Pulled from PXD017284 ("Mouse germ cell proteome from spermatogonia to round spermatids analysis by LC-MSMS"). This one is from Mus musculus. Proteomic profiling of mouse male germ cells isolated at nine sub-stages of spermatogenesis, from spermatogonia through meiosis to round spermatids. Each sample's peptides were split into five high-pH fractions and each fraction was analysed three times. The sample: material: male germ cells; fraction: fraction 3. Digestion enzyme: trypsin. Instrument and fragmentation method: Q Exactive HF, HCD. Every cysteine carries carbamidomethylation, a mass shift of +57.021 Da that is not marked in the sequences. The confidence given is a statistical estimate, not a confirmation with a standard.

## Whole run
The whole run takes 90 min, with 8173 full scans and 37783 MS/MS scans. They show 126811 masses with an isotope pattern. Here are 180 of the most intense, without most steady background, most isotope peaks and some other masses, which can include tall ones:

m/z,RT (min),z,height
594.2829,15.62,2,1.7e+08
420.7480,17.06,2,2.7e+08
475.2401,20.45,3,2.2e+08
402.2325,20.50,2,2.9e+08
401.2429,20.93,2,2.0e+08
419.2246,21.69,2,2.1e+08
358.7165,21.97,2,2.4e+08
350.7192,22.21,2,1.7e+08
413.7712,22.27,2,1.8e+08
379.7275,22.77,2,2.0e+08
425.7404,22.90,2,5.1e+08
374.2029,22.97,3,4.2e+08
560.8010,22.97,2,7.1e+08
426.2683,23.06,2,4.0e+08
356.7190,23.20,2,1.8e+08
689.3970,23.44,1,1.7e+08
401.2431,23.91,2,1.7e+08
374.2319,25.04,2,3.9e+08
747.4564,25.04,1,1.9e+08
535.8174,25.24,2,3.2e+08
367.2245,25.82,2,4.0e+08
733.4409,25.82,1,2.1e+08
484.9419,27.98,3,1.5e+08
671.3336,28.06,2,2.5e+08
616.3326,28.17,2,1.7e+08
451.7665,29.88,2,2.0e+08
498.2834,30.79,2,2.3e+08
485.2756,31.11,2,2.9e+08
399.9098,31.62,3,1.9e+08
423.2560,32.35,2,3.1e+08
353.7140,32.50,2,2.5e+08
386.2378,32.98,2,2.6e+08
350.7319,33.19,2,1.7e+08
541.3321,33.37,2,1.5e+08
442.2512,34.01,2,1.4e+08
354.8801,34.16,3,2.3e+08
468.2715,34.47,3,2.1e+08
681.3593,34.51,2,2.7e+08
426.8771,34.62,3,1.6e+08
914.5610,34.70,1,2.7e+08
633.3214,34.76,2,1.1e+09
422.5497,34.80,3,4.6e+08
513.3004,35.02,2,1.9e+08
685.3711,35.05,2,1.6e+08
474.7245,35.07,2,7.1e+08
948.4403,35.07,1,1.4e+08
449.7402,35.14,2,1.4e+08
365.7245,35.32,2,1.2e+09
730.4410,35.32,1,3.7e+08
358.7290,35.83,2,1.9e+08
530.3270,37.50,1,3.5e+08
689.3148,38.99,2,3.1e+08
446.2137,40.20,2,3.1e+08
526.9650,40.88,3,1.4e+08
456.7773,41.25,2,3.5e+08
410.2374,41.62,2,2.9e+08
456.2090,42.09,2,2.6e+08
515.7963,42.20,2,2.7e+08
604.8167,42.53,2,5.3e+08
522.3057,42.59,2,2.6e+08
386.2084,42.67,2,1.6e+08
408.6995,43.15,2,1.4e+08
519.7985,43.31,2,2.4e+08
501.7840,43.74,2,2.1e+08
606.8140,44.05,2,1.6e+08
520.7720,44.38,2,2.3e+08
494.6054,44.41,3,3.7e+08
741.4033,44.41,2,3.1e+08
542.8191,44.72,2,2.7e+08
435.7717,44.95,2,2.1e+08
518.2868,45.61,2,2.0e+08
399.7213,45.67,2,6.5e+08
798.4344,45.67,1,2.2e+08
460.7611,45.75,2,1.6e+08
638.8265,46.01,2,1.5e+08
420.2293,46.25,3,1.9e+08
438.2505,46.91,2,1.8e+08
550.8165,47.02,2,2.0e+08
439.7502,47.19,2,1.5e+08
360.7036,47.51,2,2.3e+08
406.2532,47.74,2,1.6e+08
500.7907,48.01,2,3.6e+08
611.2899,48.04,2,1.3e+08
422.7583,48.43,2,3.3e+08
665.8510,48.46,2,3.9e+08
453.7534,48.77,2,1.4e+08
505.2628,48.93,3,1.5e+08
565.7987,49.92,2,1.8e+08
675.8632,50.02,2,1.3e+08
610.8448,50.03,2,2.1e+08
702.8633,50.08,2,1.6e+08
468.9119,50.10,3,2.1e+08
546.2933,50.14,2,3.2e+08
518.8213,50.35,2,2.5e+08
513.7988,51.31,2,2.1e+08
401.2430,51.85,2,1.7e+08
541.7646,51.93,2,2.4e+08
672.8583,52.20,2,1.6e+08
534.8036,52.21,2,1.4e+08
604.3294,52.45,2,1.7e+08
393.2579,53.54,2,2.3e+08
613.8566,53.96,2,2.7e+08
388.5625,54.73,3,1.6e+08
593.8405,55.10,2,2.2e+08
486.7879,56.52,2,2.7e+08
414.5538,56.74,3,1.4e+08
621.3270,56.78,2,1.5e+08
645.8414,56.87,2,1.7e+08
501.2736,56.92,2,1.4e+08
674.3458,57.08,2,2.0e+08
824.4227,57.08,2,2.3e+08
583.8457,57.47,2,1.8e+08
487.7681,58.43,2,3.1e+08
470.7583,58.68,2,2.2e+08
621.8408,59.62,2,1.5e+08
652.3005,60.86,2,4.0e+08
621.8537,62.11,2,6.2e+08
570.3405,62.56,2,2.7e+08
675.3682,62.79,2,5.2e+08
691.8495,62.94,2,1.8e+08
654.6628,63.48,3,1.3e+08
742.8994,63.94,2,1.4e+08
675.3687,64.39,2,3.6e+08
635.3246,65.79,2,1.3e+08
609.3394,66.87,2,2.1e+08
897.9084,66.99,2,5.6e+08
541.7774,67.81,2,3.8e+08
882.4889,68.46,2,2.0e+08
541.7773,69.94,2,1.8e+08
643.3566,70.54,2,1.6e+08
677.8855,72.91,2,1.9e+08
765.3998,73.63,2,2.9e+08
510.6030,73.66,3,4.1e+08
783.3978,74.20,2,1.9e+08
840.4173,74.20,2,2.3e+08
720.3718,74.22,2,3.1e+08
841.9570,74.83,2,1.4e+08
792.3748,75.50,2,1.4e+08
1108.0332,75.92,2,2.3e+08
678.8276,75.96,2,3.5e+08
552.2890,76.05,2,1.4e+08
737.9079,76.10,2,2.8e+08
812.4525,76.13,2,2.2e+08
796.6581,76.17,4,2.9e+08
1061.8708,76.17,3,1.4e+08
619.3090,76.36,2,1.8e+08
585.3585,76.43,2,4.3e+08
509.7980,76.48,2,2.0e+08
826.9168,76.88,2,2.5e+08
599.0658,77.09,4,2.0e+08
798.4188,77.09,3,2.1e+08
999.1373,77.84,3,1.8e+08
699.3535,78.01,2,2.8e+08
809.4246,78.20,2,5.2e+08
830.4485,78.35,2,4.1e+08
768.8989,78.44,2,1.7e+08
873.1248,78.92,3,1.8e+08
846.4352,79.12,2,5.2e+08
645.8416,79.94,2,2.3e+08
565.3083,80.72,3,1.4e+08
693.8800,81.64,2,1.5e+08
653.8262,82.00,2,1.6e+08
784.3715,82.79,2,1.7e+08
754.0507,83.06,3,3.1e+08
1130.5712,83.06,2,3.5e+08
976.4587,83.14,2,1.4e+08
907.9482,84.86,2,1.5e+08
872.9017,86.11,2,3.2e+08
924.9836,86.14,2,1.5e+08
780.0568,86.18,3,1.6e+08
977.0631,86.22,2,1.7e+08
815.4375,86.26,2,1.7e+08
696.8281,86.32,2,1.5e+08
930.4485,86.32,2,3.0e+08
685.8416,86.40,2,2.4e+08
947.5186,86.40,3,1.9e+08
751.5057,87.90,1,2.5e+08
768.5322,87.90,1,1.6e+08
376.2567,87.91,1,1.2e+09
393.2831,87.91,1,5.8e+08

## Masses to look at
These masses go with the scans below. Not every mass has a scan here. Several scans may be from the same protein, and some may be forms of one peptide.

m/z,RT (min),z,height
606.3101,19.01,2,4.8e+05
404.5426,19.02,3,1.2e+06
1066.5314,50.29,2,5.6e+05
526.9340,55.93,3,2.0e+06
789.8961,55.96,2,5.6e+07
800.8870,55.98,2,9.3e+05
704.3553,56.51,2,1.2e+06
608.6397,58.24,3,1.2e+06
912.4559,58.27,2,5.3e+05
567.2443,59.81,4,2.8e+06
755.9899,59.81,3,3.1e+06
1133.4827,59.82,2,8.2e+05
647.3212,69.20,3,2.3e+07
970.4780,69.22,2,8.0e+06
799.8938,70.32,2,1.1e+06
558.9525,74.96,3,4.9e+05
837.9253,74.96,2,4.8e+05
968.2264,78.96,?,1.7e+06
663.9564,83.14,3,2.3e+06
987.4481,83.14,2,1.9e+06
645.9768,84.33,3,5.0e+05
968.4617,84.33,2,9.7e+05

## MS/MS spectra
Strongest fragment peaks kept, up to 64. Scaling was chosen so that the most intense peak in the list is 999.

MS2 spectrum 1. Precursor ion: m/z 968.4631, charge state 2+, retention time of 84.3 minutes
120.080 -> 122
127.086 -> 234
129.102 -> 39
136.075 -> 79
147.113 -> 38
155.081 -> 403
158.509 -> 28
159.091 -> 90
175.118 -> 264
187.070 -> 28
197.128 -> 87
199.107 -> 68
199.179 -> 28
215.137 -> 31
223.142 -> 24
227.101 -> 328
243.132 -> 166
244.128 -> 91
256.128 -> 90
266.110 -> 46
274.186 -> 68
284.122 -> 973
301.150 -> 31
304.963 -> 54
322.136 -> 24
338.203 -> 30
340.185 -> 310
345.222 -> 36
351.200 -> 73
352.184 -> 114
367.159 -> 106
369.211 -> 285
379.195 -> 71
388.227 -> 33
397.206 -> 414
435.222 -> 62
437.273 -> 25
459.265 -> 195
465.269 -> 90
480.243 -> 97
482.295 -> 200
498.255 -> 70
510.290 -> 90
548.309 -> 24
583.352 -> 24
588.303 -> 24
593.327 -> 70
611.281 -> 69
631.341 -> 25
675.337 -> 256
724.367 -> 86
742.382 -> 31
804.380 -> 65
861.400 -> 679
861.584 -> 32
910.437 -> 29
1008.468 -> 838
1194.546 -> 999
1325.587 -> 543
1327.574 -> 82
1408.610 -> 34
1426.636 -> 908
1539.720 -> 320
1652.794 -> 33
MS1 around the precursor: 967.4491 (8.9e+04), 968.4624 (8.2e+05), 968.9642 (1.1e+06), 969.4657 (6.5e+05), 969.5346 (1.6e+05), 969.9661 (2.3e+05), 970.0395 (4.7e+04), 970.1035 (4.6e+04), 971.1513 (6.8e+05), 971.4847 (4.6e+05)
Fragment annotation: F immonium at 120.080; a2 at 127.086; b2 at 155.081; W immonium at 159.091; y1 at 175.118; int(GE) at 187.070; int(LT-18) at 197.128; int(PE-28) at 199.107; int(LT) at 215.137; int(PE) at 227.101; int(EL) at 243.132; a3 at 256.128; b3-18 at 266.110; y2 at 274.186; b3 at 284.122; int(PEL) at 340.185; a4 at 369.211; b4-18 at 379.195; y3 at 388.227; b4 at 397.206; y4 at 459.265; a5 at 482.295; b5 at 510.290; y5 at 588.303; b6-18 at 593.327; y6 at 675.337; b7-18 at 724.367; b7 at 742.382; y7 at 804.380; y8 at 861.400; b8-18 at 910.437; y9 at 1008.468; y10 at 1194.546; y11 at 1325.587; y12-18 at 1408.610; y12 at 1426.636; y13 at 1539.720; y14 at 1652.794
Candidate sequences: {"GPELLTMWFGESEANVR": "99%"}
Source protein: Transitional endoplasmic reticulum ATPase (Vcp, Q01853)

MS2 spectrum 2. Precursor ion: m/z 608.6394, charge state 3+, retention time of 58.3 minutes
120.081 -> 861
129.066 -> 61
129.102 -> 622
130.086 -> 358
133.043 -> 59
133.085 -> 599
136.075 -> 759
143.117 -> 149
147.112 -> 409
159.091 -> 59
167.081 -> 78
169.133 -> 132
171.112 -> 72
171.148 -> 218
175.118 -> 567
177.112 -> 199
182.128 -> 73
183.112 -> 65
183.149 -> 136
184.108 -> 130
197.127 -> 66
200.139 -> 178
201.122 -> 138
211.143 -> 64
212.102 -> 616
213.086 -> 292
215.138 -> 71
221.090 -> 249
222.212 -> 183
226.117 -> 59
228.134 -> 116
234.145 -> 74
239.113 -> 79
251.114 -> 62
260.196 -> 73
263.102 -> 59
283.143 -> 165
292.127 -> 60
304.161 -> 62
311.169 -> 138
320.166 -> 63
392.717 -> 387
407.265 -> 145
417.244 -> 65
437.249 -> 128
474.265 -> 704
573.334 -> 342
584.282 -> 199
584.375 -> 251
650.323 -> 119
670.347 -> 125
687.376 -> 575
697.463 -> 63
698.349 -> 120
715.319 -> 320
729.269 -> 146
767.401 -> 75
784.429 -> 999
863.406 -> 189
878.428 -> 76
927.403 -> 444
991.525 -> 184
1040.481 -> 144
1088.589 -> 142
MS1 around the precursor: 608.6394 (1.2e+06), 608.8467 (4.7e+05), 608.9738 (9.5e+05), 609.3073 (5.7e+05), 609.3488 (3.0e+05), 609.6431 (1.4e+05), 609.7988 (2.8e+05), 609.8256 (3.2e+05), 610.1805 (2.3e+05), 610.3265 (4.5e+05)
Fragment annotation: a2 at 171.148; y1 at 175.118; y2 at 304.161; int(PNV) at 311.169; y7(2+) at 392.717; y3 at 417.244; b4 at 437.249; y4 at 474.265; y5 at 573.334; b5 at 584.282; y6-17 at 670.347; y6 at 687.376; b6 at 715.319; y7-17 at 767.401; y7 at 784.429; b8-64 at 863.406; b8 at 927.403; b9 at 1040.481
Candidate sequences: {"VVTHM[+15.9949]MPDLPNVGLER": "90%", "VVTHMM[+15.9949]PDLPNVGLER": "5%"}
The fragments leave the site open.
Source protein: Elongator complex protein 3 (Elp3, Q9CZX0)

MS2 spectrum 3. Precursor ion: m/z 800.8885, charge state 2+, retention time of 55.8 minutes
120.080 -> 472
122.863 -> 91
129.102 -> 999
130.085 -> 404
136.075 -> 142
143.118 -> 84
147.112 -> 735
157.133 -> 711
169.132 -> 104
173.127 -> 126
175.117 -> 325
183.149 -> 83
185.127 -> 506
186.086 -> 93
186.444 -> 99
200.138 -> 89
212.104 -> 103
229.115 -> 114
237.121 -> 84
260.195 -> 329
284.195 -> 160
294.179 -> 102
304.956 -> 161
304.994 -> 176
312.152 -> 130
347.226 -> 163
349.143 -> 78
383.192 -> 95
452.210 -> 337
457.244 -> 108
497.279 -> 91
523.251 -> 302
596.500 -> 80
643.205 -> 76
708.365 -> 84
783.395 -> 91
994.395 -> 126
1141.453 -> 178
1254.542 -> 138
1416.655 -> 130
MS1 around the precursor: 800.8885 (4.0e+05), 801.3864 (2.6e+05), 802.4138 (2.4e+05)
Fragment annotation: F immonium at 120.080; y1-18 at 129.102; y1-17 at 130.085; y1 at 147.112; a2 at 157.133; b2 at 185.127; int(AN) at 186.086; y2 at 260.195; y3 at 347.226; b9 at 994.395; b10 at 1141.453; b11 at 1254.542; y12 at 1416.655
Candidate sequences: {"AIANECQANFISIK, carrying a sodium ion in place of a proton (+21.982 Da) at an undetermined site": "40%"}
Source protein: Transitional endoplasmic reticulum ATPase (Vcp, Q01853), if the peptide is right

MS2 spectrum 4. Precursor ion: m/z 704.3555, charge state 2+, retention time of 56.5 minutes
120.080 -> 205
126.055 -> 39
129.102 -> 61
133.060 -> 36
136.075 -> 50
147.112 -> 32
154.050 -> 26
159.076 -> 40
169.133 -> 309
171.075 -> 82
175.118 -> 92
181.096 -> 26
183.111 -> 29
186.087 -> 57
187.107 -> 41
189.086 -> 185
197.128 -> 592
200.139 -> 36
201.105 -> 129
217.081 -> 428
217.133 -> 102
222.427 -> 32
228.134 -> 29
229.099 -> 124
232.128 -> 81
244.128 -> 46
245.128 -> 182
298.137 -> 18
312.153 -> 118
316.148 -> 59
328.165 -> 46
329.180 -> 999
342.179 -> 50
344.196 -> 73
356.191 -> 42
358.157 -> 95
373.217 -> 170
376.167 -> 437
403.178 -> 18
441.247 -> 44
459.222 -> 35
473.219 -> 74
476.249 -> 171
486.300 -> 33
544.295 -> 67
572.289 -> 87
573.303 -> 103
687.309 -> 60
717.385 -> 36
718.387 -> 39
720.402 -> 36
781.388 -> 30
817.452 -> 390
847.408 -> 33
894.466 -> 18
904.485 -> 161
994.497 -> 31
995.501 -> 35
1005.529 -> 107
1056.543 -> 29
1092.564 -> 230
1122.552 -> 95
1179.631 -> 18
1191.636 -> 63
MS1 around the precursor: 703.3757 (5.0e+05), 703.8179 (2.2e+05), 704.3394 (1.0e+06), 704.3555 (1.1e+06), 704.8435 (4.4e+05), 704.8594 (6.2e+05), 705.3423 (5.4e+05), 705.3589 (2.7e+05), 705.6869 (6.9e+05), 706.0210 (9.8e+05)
Fragment annotation: F immonium at 120.080; y1 at 175.118; a2 at 189.086; b2 at 217.081; b3-18 at 298.137; b3 at 316.148; y3-17 at 356.191; y3 at 373.217; b4 at 403.178; y4 at 486.300; y6 at 720.402; y7 at 817.452; y8 at 904.485; y9 at 1005.529; y10 at 1092.564; y11 at 1191.636
Candidate sequences: {"SEVSTSPFSIPTR": "99%"}
Source protein: PH-interacting protein (Phip, Q8VDD9)

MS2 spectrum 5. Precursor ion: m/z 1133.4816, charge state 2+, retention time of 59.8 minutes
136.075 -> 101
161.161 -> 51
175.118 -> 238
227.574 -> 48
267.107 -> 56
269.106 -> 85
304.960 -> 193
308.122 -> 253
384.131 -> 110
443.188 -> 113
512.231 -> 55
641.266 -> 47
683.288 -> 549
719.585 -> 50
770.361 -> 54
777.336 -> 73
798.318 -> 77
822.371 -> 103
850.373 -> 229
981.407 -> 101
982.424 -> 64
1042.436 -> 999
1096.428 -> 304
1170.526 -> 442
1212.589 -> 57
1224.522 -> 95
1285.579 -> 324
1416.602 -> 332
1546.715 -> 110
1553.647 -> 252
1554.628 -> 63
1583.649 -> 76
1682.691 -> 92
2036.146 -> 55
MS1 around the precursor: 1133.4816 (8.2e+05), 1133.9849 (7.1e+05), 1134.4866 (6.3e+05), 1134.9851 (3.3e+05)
Fragment annotation: Y immonium at 136.075; y1 at 175.118; int(EH) at 267.107; int(HM) at 269.106; b3 at 308.122; int(HMD) at 384.131; y5 at 683.288; y12(2+) at 777.336; y6 at 798.318; a7 at 822.371; b7 at 850.373; b8 at 981.407; y8 at 1042.436; b9 at 1096.428; y9 at 1170.526; b10 at 1224.522; y10 at 1285.579; y11 at 1416.602; y12 at 1553.647; b13 at 1583.649; y13 at 1682.691
Candidate sequences: {"YSGYLEHMDKPFDSNCFR": "99%"}
Source protein: Inactive peptidyl-prolyl cis-trans isomerase FKBP6 (Fkbp6, Q91XW8)

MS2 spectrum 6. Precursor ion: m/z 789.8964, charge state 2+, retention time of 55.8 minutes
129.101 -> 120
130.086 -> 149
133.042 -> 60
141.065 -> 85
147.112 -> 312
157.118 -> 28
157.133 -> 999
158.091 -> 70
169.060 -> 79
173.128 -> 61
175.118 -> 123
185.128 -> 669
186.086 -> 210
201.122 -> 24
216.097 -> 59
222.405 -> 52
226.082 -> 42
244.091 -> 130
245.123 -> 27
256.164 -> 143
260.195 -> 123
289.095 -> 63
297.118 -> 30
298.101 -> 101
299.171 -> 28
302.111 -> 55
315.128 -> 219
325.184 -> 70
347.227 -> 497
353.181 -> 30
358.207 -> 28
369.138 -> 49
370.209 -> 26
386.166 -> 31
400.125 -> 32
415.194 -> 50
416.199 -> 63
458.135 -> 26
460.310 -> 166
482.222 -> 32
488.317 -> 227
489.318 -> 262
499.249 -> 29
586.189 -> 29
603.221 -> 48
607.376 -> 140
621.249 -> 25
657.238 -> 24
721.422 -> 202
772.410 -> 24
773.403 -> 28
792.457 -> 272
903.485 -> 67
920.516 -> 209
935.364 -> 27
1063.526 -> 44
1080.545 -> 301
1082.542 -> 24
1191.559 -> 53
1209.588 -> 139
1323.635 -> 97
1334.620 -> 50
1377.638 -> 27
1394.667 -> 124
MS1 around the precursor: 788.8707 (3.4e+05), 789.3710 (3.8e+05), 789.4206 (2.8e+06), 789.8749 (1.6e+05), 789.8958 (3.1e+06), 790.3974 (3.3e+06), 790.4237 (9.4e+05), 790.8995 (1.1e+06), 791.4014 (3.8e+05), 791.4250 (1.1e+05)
Fragment annotation: y1-18 at 129.101; y1-17 at 130.086; C(cam) immonium at 133.042; y1 at 147.112; a2 at 157.133; int(AN-28) at 158.091; int(IS-28) at 173.128; b2 at 185.128; int(AN) at 186.086; int(IS) at 201.122; int(NE-28) at 216.097; int(NE-18) at 226.082; int(NE) at 244.091; b3 at 256.164; y2 at 260.195; int(CQ) at 289.095; int(ANE-18) at 297.118; int(IAN) at 299.171; int(ANE) at 315.128; y3 at 347.227; b4-17 at 353.181; b4 at 370.209; y4 at 460.310; b5-17 at 482.222; b5 at 499.249; y5 at 607.376; y6 at 721.422; y7 at 792.457; y8-17 at 903.485; y8 at 920.516; y9-17 at 1063.526; y9 at 1080.545; y10 at 1209.588; y11 at 1323.635; y12-17 at 1377.638; y12 at 1394.667
Candidate sequences: {"AIANECQANFISIK": "99%"}
Source protein: Transitional endoplasmic reticulum ATPase (Vcp, Q01853)

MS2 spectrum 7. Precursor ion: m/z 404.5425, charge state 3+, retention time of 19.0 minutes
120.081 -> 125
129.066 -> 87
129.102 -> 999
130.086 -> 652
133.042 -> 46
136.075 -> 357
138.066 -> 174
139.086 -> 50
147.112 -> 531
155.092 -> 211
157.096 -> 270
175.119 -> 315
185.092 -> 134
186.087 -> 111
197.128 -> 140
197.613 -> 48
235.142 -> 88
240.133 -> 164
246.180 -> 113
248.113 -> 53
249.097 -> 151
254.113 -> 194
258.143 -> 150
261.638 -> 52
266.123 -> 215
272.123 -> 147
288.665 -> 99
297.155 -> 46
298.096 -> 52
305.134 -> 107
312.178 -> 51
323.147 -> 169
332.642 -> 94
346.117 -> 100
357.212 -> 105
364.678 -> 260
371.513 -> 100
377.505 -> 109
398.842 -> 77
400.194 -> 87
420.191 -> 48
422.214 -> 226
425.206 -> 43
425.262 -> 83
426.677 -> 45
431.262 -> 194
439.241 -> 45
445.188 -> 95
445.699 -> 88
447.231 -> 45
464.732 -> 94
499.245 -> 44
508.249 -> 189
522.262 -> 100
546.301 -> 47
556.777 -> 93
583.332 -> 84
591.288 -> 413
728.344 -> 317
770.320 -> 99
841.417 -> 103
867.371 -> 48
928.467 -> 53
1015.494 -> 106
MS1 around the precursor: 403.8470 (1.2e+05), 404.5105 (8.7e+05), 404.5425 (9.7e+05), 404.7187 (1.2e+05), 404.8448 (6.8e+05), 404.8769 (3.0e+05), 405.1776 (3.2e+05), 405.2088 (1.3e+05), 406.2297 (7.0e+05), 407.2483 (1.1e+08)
Fragment annotation: y1-18 at 129.102; y1-17 at 130.086; C(cam) immonium at 133.042; y1 at 147.112; b2 at 197.128; y2 at 246.180; int(PSS-18) at 254.113; int(PSS) at 272.123; int(CGQ) at 346.117; y3-17 at 357.212; y6(2+) at 364.678; y4 at 431.262; y8(2+) at 464.732; y9-18(2+) at 499.245; y9(2+) at 508.249; int(PSSIH) at 522.262; y10(2+) at 556.777; y5 at 591.288; y6 at 728.344; y8 at 928.467; y9 at 1015.494
Candidate sequences: {"VPSSIHCGQVK": "99%"}
Source protein: DNA polymerase epsilon catalytic subunit A (Pole, Q9WVF7)

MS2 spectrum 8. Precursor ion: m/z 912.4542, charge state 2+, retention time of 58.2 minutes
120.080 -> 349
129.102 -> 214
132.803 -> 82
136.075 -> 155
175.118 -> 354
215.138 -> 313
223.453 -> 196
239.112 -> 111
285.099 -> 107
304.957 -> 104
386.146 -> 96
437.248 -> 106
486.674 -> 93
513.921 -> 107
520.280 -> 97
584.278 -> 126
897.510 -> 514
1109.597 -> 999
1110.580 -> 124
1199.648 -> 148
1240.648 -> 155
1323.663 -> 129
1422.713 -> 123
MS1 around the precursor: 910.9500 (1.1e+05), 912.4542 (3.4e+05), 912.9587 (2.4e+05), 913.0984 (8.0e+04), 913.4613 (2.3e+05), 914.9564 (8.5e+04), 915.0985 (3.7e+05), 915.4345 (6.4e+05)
The same neutral mass as scan 2, at another charge and at about the same time. The peaks in common include scan 2's b4, b5 and y1.
Fragment annotation: y1 at 175.118; int(TH) at 239.112; int(HM[+15.9949]) at 285.099; int(THM[+15.9949]) at 386.146; b4 at 437.248; b5 at 584.278; y8 at 897.510; y10 at 1109.597; y11 at 1240.648; y12-64 at 1323.663
Candidate sequences: {"VVTHM[+15.9949]MPDLPNVGLER": "90%"}
Source protein: Elongator complex protein 3 (Elp3, Q9CZX0)

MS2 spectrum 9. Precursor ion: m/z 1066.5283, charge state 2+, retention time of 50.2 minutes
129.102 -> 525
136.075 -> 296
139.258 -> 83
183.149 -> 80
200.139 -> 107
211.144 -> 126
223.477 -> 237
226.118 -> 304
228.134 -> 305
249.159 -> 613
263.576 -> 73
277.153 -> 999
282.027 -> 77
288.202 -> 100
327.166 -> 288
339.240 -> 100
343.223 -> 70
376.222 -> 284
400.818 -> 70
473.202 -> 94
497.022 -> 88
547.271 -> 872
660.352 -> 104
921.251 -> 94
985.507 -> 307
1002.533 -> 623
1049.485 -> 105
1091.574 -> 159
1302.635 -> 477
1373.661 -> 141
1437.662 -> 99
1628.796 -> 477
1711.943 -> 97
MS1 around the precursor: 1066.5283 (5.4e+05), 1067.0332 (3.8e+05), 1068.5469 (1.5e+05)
Fragment annotation: y1-18 at 129.102; Y immonium at 136.075; int(LP-28) at 183.149; int(VQ-28) at 200.139; int(LP) at 211.144; int(QP) at 226.118; int(VQ) at 228.134; a2 at 249.159; b2 at 277.153; int(PQT) at 327.166; b3 at 376.222; y5 at 547.271; y6 at 660.352; y12 at 1302.635; y15 at 1628.796
Candidate sequences: {"IYVQPQTPQSQMALPSSEK": "90%"}
Source protein: BRCA2-interacting transcriptional repressor EMSY (Emsy, Q8BMB0)

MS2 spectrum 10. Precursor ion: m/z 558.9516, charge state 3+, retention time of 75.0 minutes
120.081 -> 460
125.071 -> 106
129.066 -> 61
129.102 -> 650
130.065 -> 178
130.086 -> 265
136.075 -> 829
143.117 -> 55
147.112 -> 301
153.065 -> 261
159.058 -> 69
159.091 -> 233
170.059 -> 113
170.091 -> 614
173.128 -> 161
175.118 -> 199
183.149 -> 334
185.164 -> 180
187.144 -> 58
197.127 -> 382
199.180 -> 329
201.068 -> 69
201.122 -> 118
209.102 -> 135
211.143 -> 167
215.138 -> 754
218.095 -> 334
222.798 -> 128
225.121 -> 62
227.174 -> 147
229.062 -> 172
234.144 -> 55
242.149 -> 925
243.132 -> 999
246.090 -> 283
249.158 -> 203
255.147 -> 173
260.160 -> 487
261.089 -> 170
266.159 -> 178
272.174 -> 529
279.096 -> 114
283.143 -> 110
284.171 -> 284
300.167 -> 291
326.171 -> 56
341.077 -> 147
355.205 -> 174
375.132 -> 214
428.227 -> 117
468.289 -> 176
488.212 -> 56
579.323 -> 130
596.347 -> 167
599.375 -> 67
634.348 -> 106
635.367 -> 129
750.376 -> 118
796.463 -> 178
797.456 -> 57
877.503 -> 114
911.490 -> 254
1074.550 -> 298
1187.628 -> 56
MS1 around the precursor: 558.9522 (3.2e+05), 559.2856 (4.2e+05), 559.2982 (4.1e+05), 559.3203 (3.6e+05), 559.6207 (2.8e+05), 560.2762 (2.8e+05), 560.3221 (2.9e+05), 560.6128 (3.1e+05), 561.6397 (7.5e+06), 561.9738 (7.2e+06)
Fragment annotation: y1-18 at 129.102; y1-17 at 130.086; Y immonium at 136.075; y1 at 147.112; a2 at 218.095; b2-17 at 229.062; b2 at 246.090; y2-18 at 266.159; y2 at 284.171; y3 at 355.205; b3 at 375.132; y4 at 468.289; b4 at 488.212; y5-17 at 579.323; y5 at 596.347; y7 at 796.463; y8 at 911.490; y9 at 1074.550; y10 at 1187.628
Candidate sequences: {"NMEILYDSLQLAHK": "99%"}
Source protein: DNA polymerase epsilon catalytic subunit A (Pole, Q9WVF7)

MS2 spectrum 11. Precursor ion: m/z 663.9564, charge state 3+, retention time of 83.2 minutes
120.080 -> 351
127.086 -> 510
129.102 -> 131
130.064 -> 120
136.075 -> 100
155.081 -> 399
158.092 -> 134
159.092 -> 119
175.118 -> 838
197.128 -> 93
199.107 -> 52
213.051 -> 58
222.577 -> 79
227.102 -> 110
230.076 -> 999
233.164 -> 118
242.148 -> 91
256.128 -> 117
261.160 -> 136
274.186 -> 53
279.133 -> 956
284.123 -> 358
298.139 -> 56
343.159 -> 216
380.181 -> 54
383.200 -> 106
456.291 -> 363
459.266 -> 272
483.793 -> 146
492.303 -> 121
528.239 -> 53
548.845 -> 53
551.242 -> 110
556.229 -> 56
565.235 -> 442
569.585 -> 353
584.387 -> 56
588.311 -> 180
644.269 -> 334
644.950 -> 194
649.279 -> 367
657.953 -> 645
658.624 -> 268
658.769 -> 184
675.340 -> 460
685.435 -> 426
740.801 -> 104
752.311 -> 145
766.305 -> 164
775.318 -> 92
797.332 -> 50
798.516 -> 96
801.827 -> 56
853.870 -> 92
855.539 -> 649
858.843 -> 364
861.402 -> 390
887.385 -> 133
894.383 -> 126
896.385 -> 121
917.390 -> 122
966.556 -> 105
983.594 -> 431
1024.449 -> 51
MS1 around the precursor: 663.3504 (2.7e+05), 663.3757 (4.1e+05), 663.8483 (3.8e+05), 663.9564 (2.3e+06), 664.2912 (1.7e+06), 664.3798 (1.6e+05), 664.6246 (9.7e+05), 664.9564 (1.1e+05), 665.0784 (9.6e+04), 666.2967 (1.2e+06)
Fragment annotation: nothing assigned
Candidate sequences: no peptide assigned

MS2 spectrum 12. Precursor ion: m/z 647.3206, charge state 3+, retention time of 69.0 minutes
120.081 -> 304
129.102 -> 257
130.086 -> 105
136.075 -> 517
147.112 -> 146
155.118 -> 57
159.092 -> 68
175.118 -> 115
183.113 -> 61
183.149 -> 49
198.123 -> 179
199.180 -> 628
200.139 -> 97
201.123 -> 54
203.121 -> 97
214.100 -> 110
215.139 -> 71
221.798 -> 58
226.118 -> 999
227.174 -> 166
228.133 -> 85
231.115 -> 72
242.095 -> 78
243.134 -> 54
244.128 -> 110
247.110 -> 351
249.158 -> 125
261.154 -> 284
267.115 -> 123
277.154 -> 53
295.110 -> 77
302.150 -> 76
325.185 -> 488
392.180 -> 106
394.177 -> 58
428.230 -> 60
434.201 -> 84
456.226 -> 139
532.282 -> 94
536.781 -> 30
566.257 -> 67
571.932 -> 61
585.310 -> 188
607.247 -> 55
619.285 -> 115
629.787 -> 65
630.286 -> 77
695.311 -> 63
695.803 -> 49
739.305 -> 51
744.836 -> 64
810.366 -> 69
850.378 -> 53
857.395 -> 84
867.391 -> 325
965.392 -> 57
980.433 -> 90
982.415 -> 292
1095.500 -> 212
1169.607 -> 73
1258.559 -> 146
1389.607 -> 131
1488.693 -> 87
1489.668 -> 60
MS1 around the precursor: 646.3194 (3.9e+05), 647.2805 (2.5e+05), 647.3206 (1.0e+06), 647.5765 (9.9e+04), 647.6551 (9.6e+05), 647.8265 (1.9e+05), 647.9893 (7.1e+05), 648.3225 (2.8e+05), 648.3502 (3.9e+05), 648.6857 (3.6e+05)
Fragment annotation: y1-18 at 129.102; y1-17 at 130.086; Y immonium at 136.075; y1 at 147.112; int(PQ-28) at 198.123; a2 at 199.180; int(QV-28) at 200.139; int(VM-28) at 203.121; int(PQ) at 226.118; b2 at 227.174; int(QV) at 228.133; int(VM) at 231.115; y2-17 at 244.128; int(YL-28) at 249.158; y2 at 261.154; int(MY-28) at 267.115; int(YL) at 277.154; int(MY) at 295.110; int(PQV) at 325.185; int(YLD) at 392.180; int(VMY) at 394.177; y7(2+) at 434.201; int(PQVM) at 456.226; y4 at 532.282; y14(3+) at 571.932; int(PQVMY) at 619.285; y10(2+) at 629.787; y5-17 at 630.286; y11(2+) at 695.311; y12(2+) at 744.836; y6 at 810.366; y14(2+) at 857.395; y7 at 867.391; y8-17 at 965.392; y8 at 982.415; y9 at 1095.500; y10 at 1258.559; y11 at 1389.607
Candidate sequences: {"LLPQVMYLDGYDRDNK": "99%"}
Source protein: Acidic leucine-rich nuclear phosphoprotein 32 family member A (Anp32a, O35381)

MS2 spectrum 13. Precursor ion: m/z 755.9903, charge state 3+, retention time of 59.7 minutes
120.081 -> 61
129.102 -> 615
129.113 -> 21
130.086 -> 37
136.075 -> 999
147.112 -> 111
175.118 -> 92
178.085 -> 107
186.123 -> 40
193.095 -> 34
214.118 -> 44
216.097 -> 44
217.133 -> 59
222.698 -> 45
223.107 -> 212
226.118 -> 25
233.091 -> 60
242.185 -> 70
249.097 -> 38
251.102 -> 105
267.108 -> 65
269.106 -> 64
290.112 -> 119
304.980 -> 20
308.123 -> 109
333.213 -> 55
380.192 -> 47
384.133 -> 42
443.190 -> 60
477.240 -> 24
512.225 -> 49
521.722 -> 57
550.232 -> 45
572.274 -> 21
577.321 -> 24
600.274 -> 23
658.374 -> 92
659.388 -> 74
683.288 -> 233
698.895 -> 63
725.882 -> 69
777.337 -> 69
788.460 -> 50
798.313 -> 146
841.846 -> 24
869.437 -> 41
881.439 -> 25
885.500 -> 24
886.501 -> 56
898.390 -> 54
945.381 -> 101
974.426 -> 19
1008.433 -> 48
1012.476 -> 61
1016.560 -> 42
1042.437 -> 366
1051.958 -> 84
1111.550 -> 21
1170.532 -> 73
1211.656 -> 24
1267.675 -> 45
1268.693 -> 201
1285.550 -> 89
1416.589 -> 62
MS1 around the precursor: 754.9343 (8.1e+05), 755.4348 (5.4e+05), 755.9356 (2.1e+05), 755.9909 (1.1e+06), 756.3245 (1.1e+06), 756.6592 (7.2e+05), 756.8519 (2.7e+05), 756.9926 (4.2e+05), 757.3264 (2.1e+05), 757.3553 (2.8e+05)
The same neutral mass as scan 5, at another charge and at about the same time. The peaks in common include that scan's y1, y5, y6, y8, y9, y10, y11 and y12(2+).
Fragment annotation: F immonium at 120.081; R immonium at 129.113; Y immonium at 136.075; y1 at 175.118; a2 at 223.107; b2-18 at 233.091; int(EH-18) at 249.097; b2 at 251.102; int(EH) at 267.108; int(HM) at 269.106; b3-18 at 290.112; b3 at 308.123; int(LEH) at 380.192; int(HMD) at 384.133; int(HMDK) at 512.225; y8(2+) at 521.722; y5 at 683.288; y12(2+) at 777.337; y6 at 798.313; y13(2+) at 841.846; y14(2+) at 898.390; y7 at 945.381; y16(2+) at 1008.433; y8 at 1042.437; y17(2+) at 1051.958; y9 at 1170.532; y10 at 1285.550; y11 at 1416.589
Candidate sequences: {"YSGYLEHMDKPFDSNCFR": "99%"}
Source protein: Inactive peptidyl-prolyl cis-trans isomerase FKBP6 (Fkbp6, Q91XW8)
Another precursor seems to contribute: LKGPDINLPEVSVK (2+, m/z 754.94): y1 at 147.112; b2 at 242.185; y3 at 333.213; y6 at 658.374; y8 at 885.500; y12 at 1267.675

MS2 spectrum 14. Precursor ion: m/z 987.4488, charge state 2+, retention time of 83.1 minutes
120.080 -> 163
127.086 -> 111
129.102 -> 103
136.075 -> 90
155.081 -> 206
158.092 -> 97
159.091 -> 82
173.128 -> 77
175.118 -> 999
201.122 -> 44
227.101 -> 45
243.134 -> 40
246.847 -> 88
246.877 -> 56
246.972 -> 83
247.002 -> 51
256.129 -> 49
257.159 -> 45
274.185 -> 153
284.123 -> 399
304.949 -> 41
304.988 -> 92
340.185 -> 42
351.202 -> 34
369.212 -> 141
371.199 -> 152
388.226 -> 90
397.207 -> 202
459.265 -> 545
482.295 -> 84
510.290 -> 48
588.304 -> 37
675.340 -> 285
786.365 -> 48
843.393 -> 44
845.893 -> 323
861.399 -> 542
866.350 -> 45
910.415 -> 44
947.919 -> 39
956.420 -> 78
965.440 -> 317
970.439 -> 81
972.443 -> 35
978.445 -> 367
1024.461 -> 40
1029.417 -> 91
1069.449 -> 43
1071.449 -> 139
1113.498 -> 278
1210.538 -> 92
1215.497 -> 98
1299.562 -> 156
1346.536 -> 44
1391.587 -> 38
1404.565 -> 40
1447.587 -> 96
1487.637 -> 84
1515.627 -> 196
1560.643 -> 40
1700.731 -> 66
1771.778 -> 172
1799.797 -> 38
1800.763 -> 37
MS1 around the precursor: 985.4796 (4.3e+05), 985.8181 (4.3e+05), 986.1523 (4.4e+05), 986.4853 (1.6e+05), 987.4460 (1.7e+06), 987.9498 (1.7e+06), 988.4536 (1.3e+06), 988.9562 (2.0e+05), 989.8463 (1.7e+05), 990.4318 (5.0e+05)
Fragment annotation: nothing assigned
Candidate sequences: unknown

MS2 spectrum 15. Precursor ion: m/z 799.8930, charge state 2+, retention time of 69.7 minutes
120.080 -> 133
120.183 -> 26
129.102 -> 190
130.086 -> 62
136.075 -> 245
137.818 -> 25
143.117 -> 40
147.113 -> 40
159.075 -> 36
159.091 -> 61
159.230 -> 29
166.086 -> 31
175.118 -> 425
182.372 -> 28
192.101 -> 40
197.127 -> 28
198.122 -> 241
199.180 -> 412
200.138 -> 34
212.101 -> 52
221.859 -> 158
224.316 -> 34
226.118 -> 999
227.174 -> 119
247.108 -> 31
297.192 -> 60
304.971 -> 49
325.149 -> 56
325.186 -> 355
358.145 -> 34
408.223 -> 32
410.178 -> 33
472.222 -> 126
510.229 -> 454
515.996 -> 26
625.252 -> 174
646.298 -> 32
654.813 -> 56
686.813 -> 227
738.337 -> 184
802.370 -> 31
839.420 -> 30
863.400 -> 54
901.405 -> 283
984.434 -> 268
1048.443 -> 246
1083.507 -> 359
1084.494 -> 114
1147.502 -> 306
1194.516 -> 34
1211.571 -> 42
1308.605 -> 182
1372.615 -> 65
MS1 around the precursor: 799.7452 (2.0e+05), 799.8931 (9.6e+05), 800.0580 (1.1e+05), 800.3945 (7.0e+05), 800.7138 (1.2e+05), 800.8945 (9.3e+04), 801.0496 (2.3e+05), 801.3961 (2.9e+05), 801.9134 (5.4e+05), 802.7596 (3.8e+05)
Against scan 12, this peptide measures about 341.17 Da lighter. The peaks in common include that scan's b2. Moved by the same mass, divided by the ion's charge: that scan's y11 to 1048.443 (y8 here), y14(2+) to 686.813 (y11(2+) here).
Fragment annotation: Y immonium at 136.075; y1 at 175.118; int(PQ-28) at 198.122; a2 at 199.180; int(PQ) at 226.118; b2 at 227.174; int(VM[+15.9949]) at 247.108; int(PQV) at 325.186; int(PQVM[+15.9949]) at 472.222; y4 at 510.229; y5 at 625.252; y11-64(2+) at 654.813; y11(2+) at 686.813; y6 at 738.337; y7 at 901.405; y8-64 at 984.434; y8 at 1048.443; y9-64 at 1083.507; y9 at 1147.502; y10-64 at 1211.571; y11 at 1372.615
Candidate sequences: {"LLPQVM[+15.9949]YLDGYDR": "99%"}
Source protein: Acidic leucine-rich nuclear phosphoprotein 32 family member A (Anp32a, O35381)

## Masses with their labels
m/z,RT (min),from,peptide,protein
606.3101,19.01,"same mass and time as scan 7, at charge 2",VPSSIHCGQVK,Pole
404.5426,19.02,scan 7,VPSSIHCGQVK,Pole
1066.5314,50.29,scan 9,IYVQPQTPQSQMALPSSEK,Emsy
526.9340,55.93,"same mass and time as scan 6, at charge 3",AIANECQANFISIK,Vcp
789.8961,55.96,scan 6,AIANECQANFISIK,Vcp
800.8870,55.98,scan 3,"AIANECQANFISIK, carrying a sodium ion in place of a proton (+21.982 Da) at an undetermined site (only a guess)","Vcp, if the peptide is right"
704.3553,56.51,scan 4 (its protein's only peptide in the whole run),SEVSTSPFSIPTR,Phip (rests on one peptide)
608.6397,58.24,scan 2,VVTHM[+15.9949]MPDLPNVGLER (site uncertain),Elp3
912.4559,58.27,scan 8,VVTHM[+15.9949]MPDLPNVGLER,Elp3
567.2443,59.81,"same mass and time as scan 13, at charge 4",YSGYLEHMDKPFDSNCFR,Fkbp6
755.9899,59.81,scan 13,YSGYLEHMDKPFDSNCFR,Fkbp6
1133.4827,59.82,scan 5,YSGYLEHMDKPFDSNCFR,Fkbp6
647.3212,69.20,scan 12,LLPQVMYLDGYDRDNK,Anp32a
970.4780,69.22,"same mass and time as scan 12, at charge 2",LLPQVMYLDGYDRDNK,Anp32a
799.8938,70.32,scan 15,LLPQVM[+15.9949]YLDGYDR,Anp32a
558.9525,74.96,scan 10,NMEILYDSLQLAHK,Pole
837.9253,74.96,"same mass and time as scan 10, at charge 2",NMEILYDSLQLAHK,Pole
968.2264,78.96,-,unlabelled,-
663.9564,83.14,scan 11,unlabelled,-
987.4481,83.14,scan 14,unlabelled,-
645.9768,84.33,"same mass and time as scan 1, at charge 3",GPELLTMWFGESEANVR,Vcp
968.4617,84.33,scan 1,GPELLTMWFGESEANVR,Vcp

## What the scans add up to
- Scans 1 and 6: 2 peptides of Transitional endoplasmic reticulum ATPase (Vcp, Q01853). These scans cover residues 530-560 of its 806 residues. Scan 3 may belong here too.
- Scans 7 and 10: 2 peptides of DNA polymerase epsilon catalytic subunit A (Pole, Q9WVF7). These scans cover residues 796-809 and 1928-1938 of its 2283 residues.
- Scans 12 and 15: 2 peptides of Acidic leucine-rich nuclear phosphoprotein 32 family member A (Anp32a, O35381). These scans cover residues 138-153 of its 247 residues.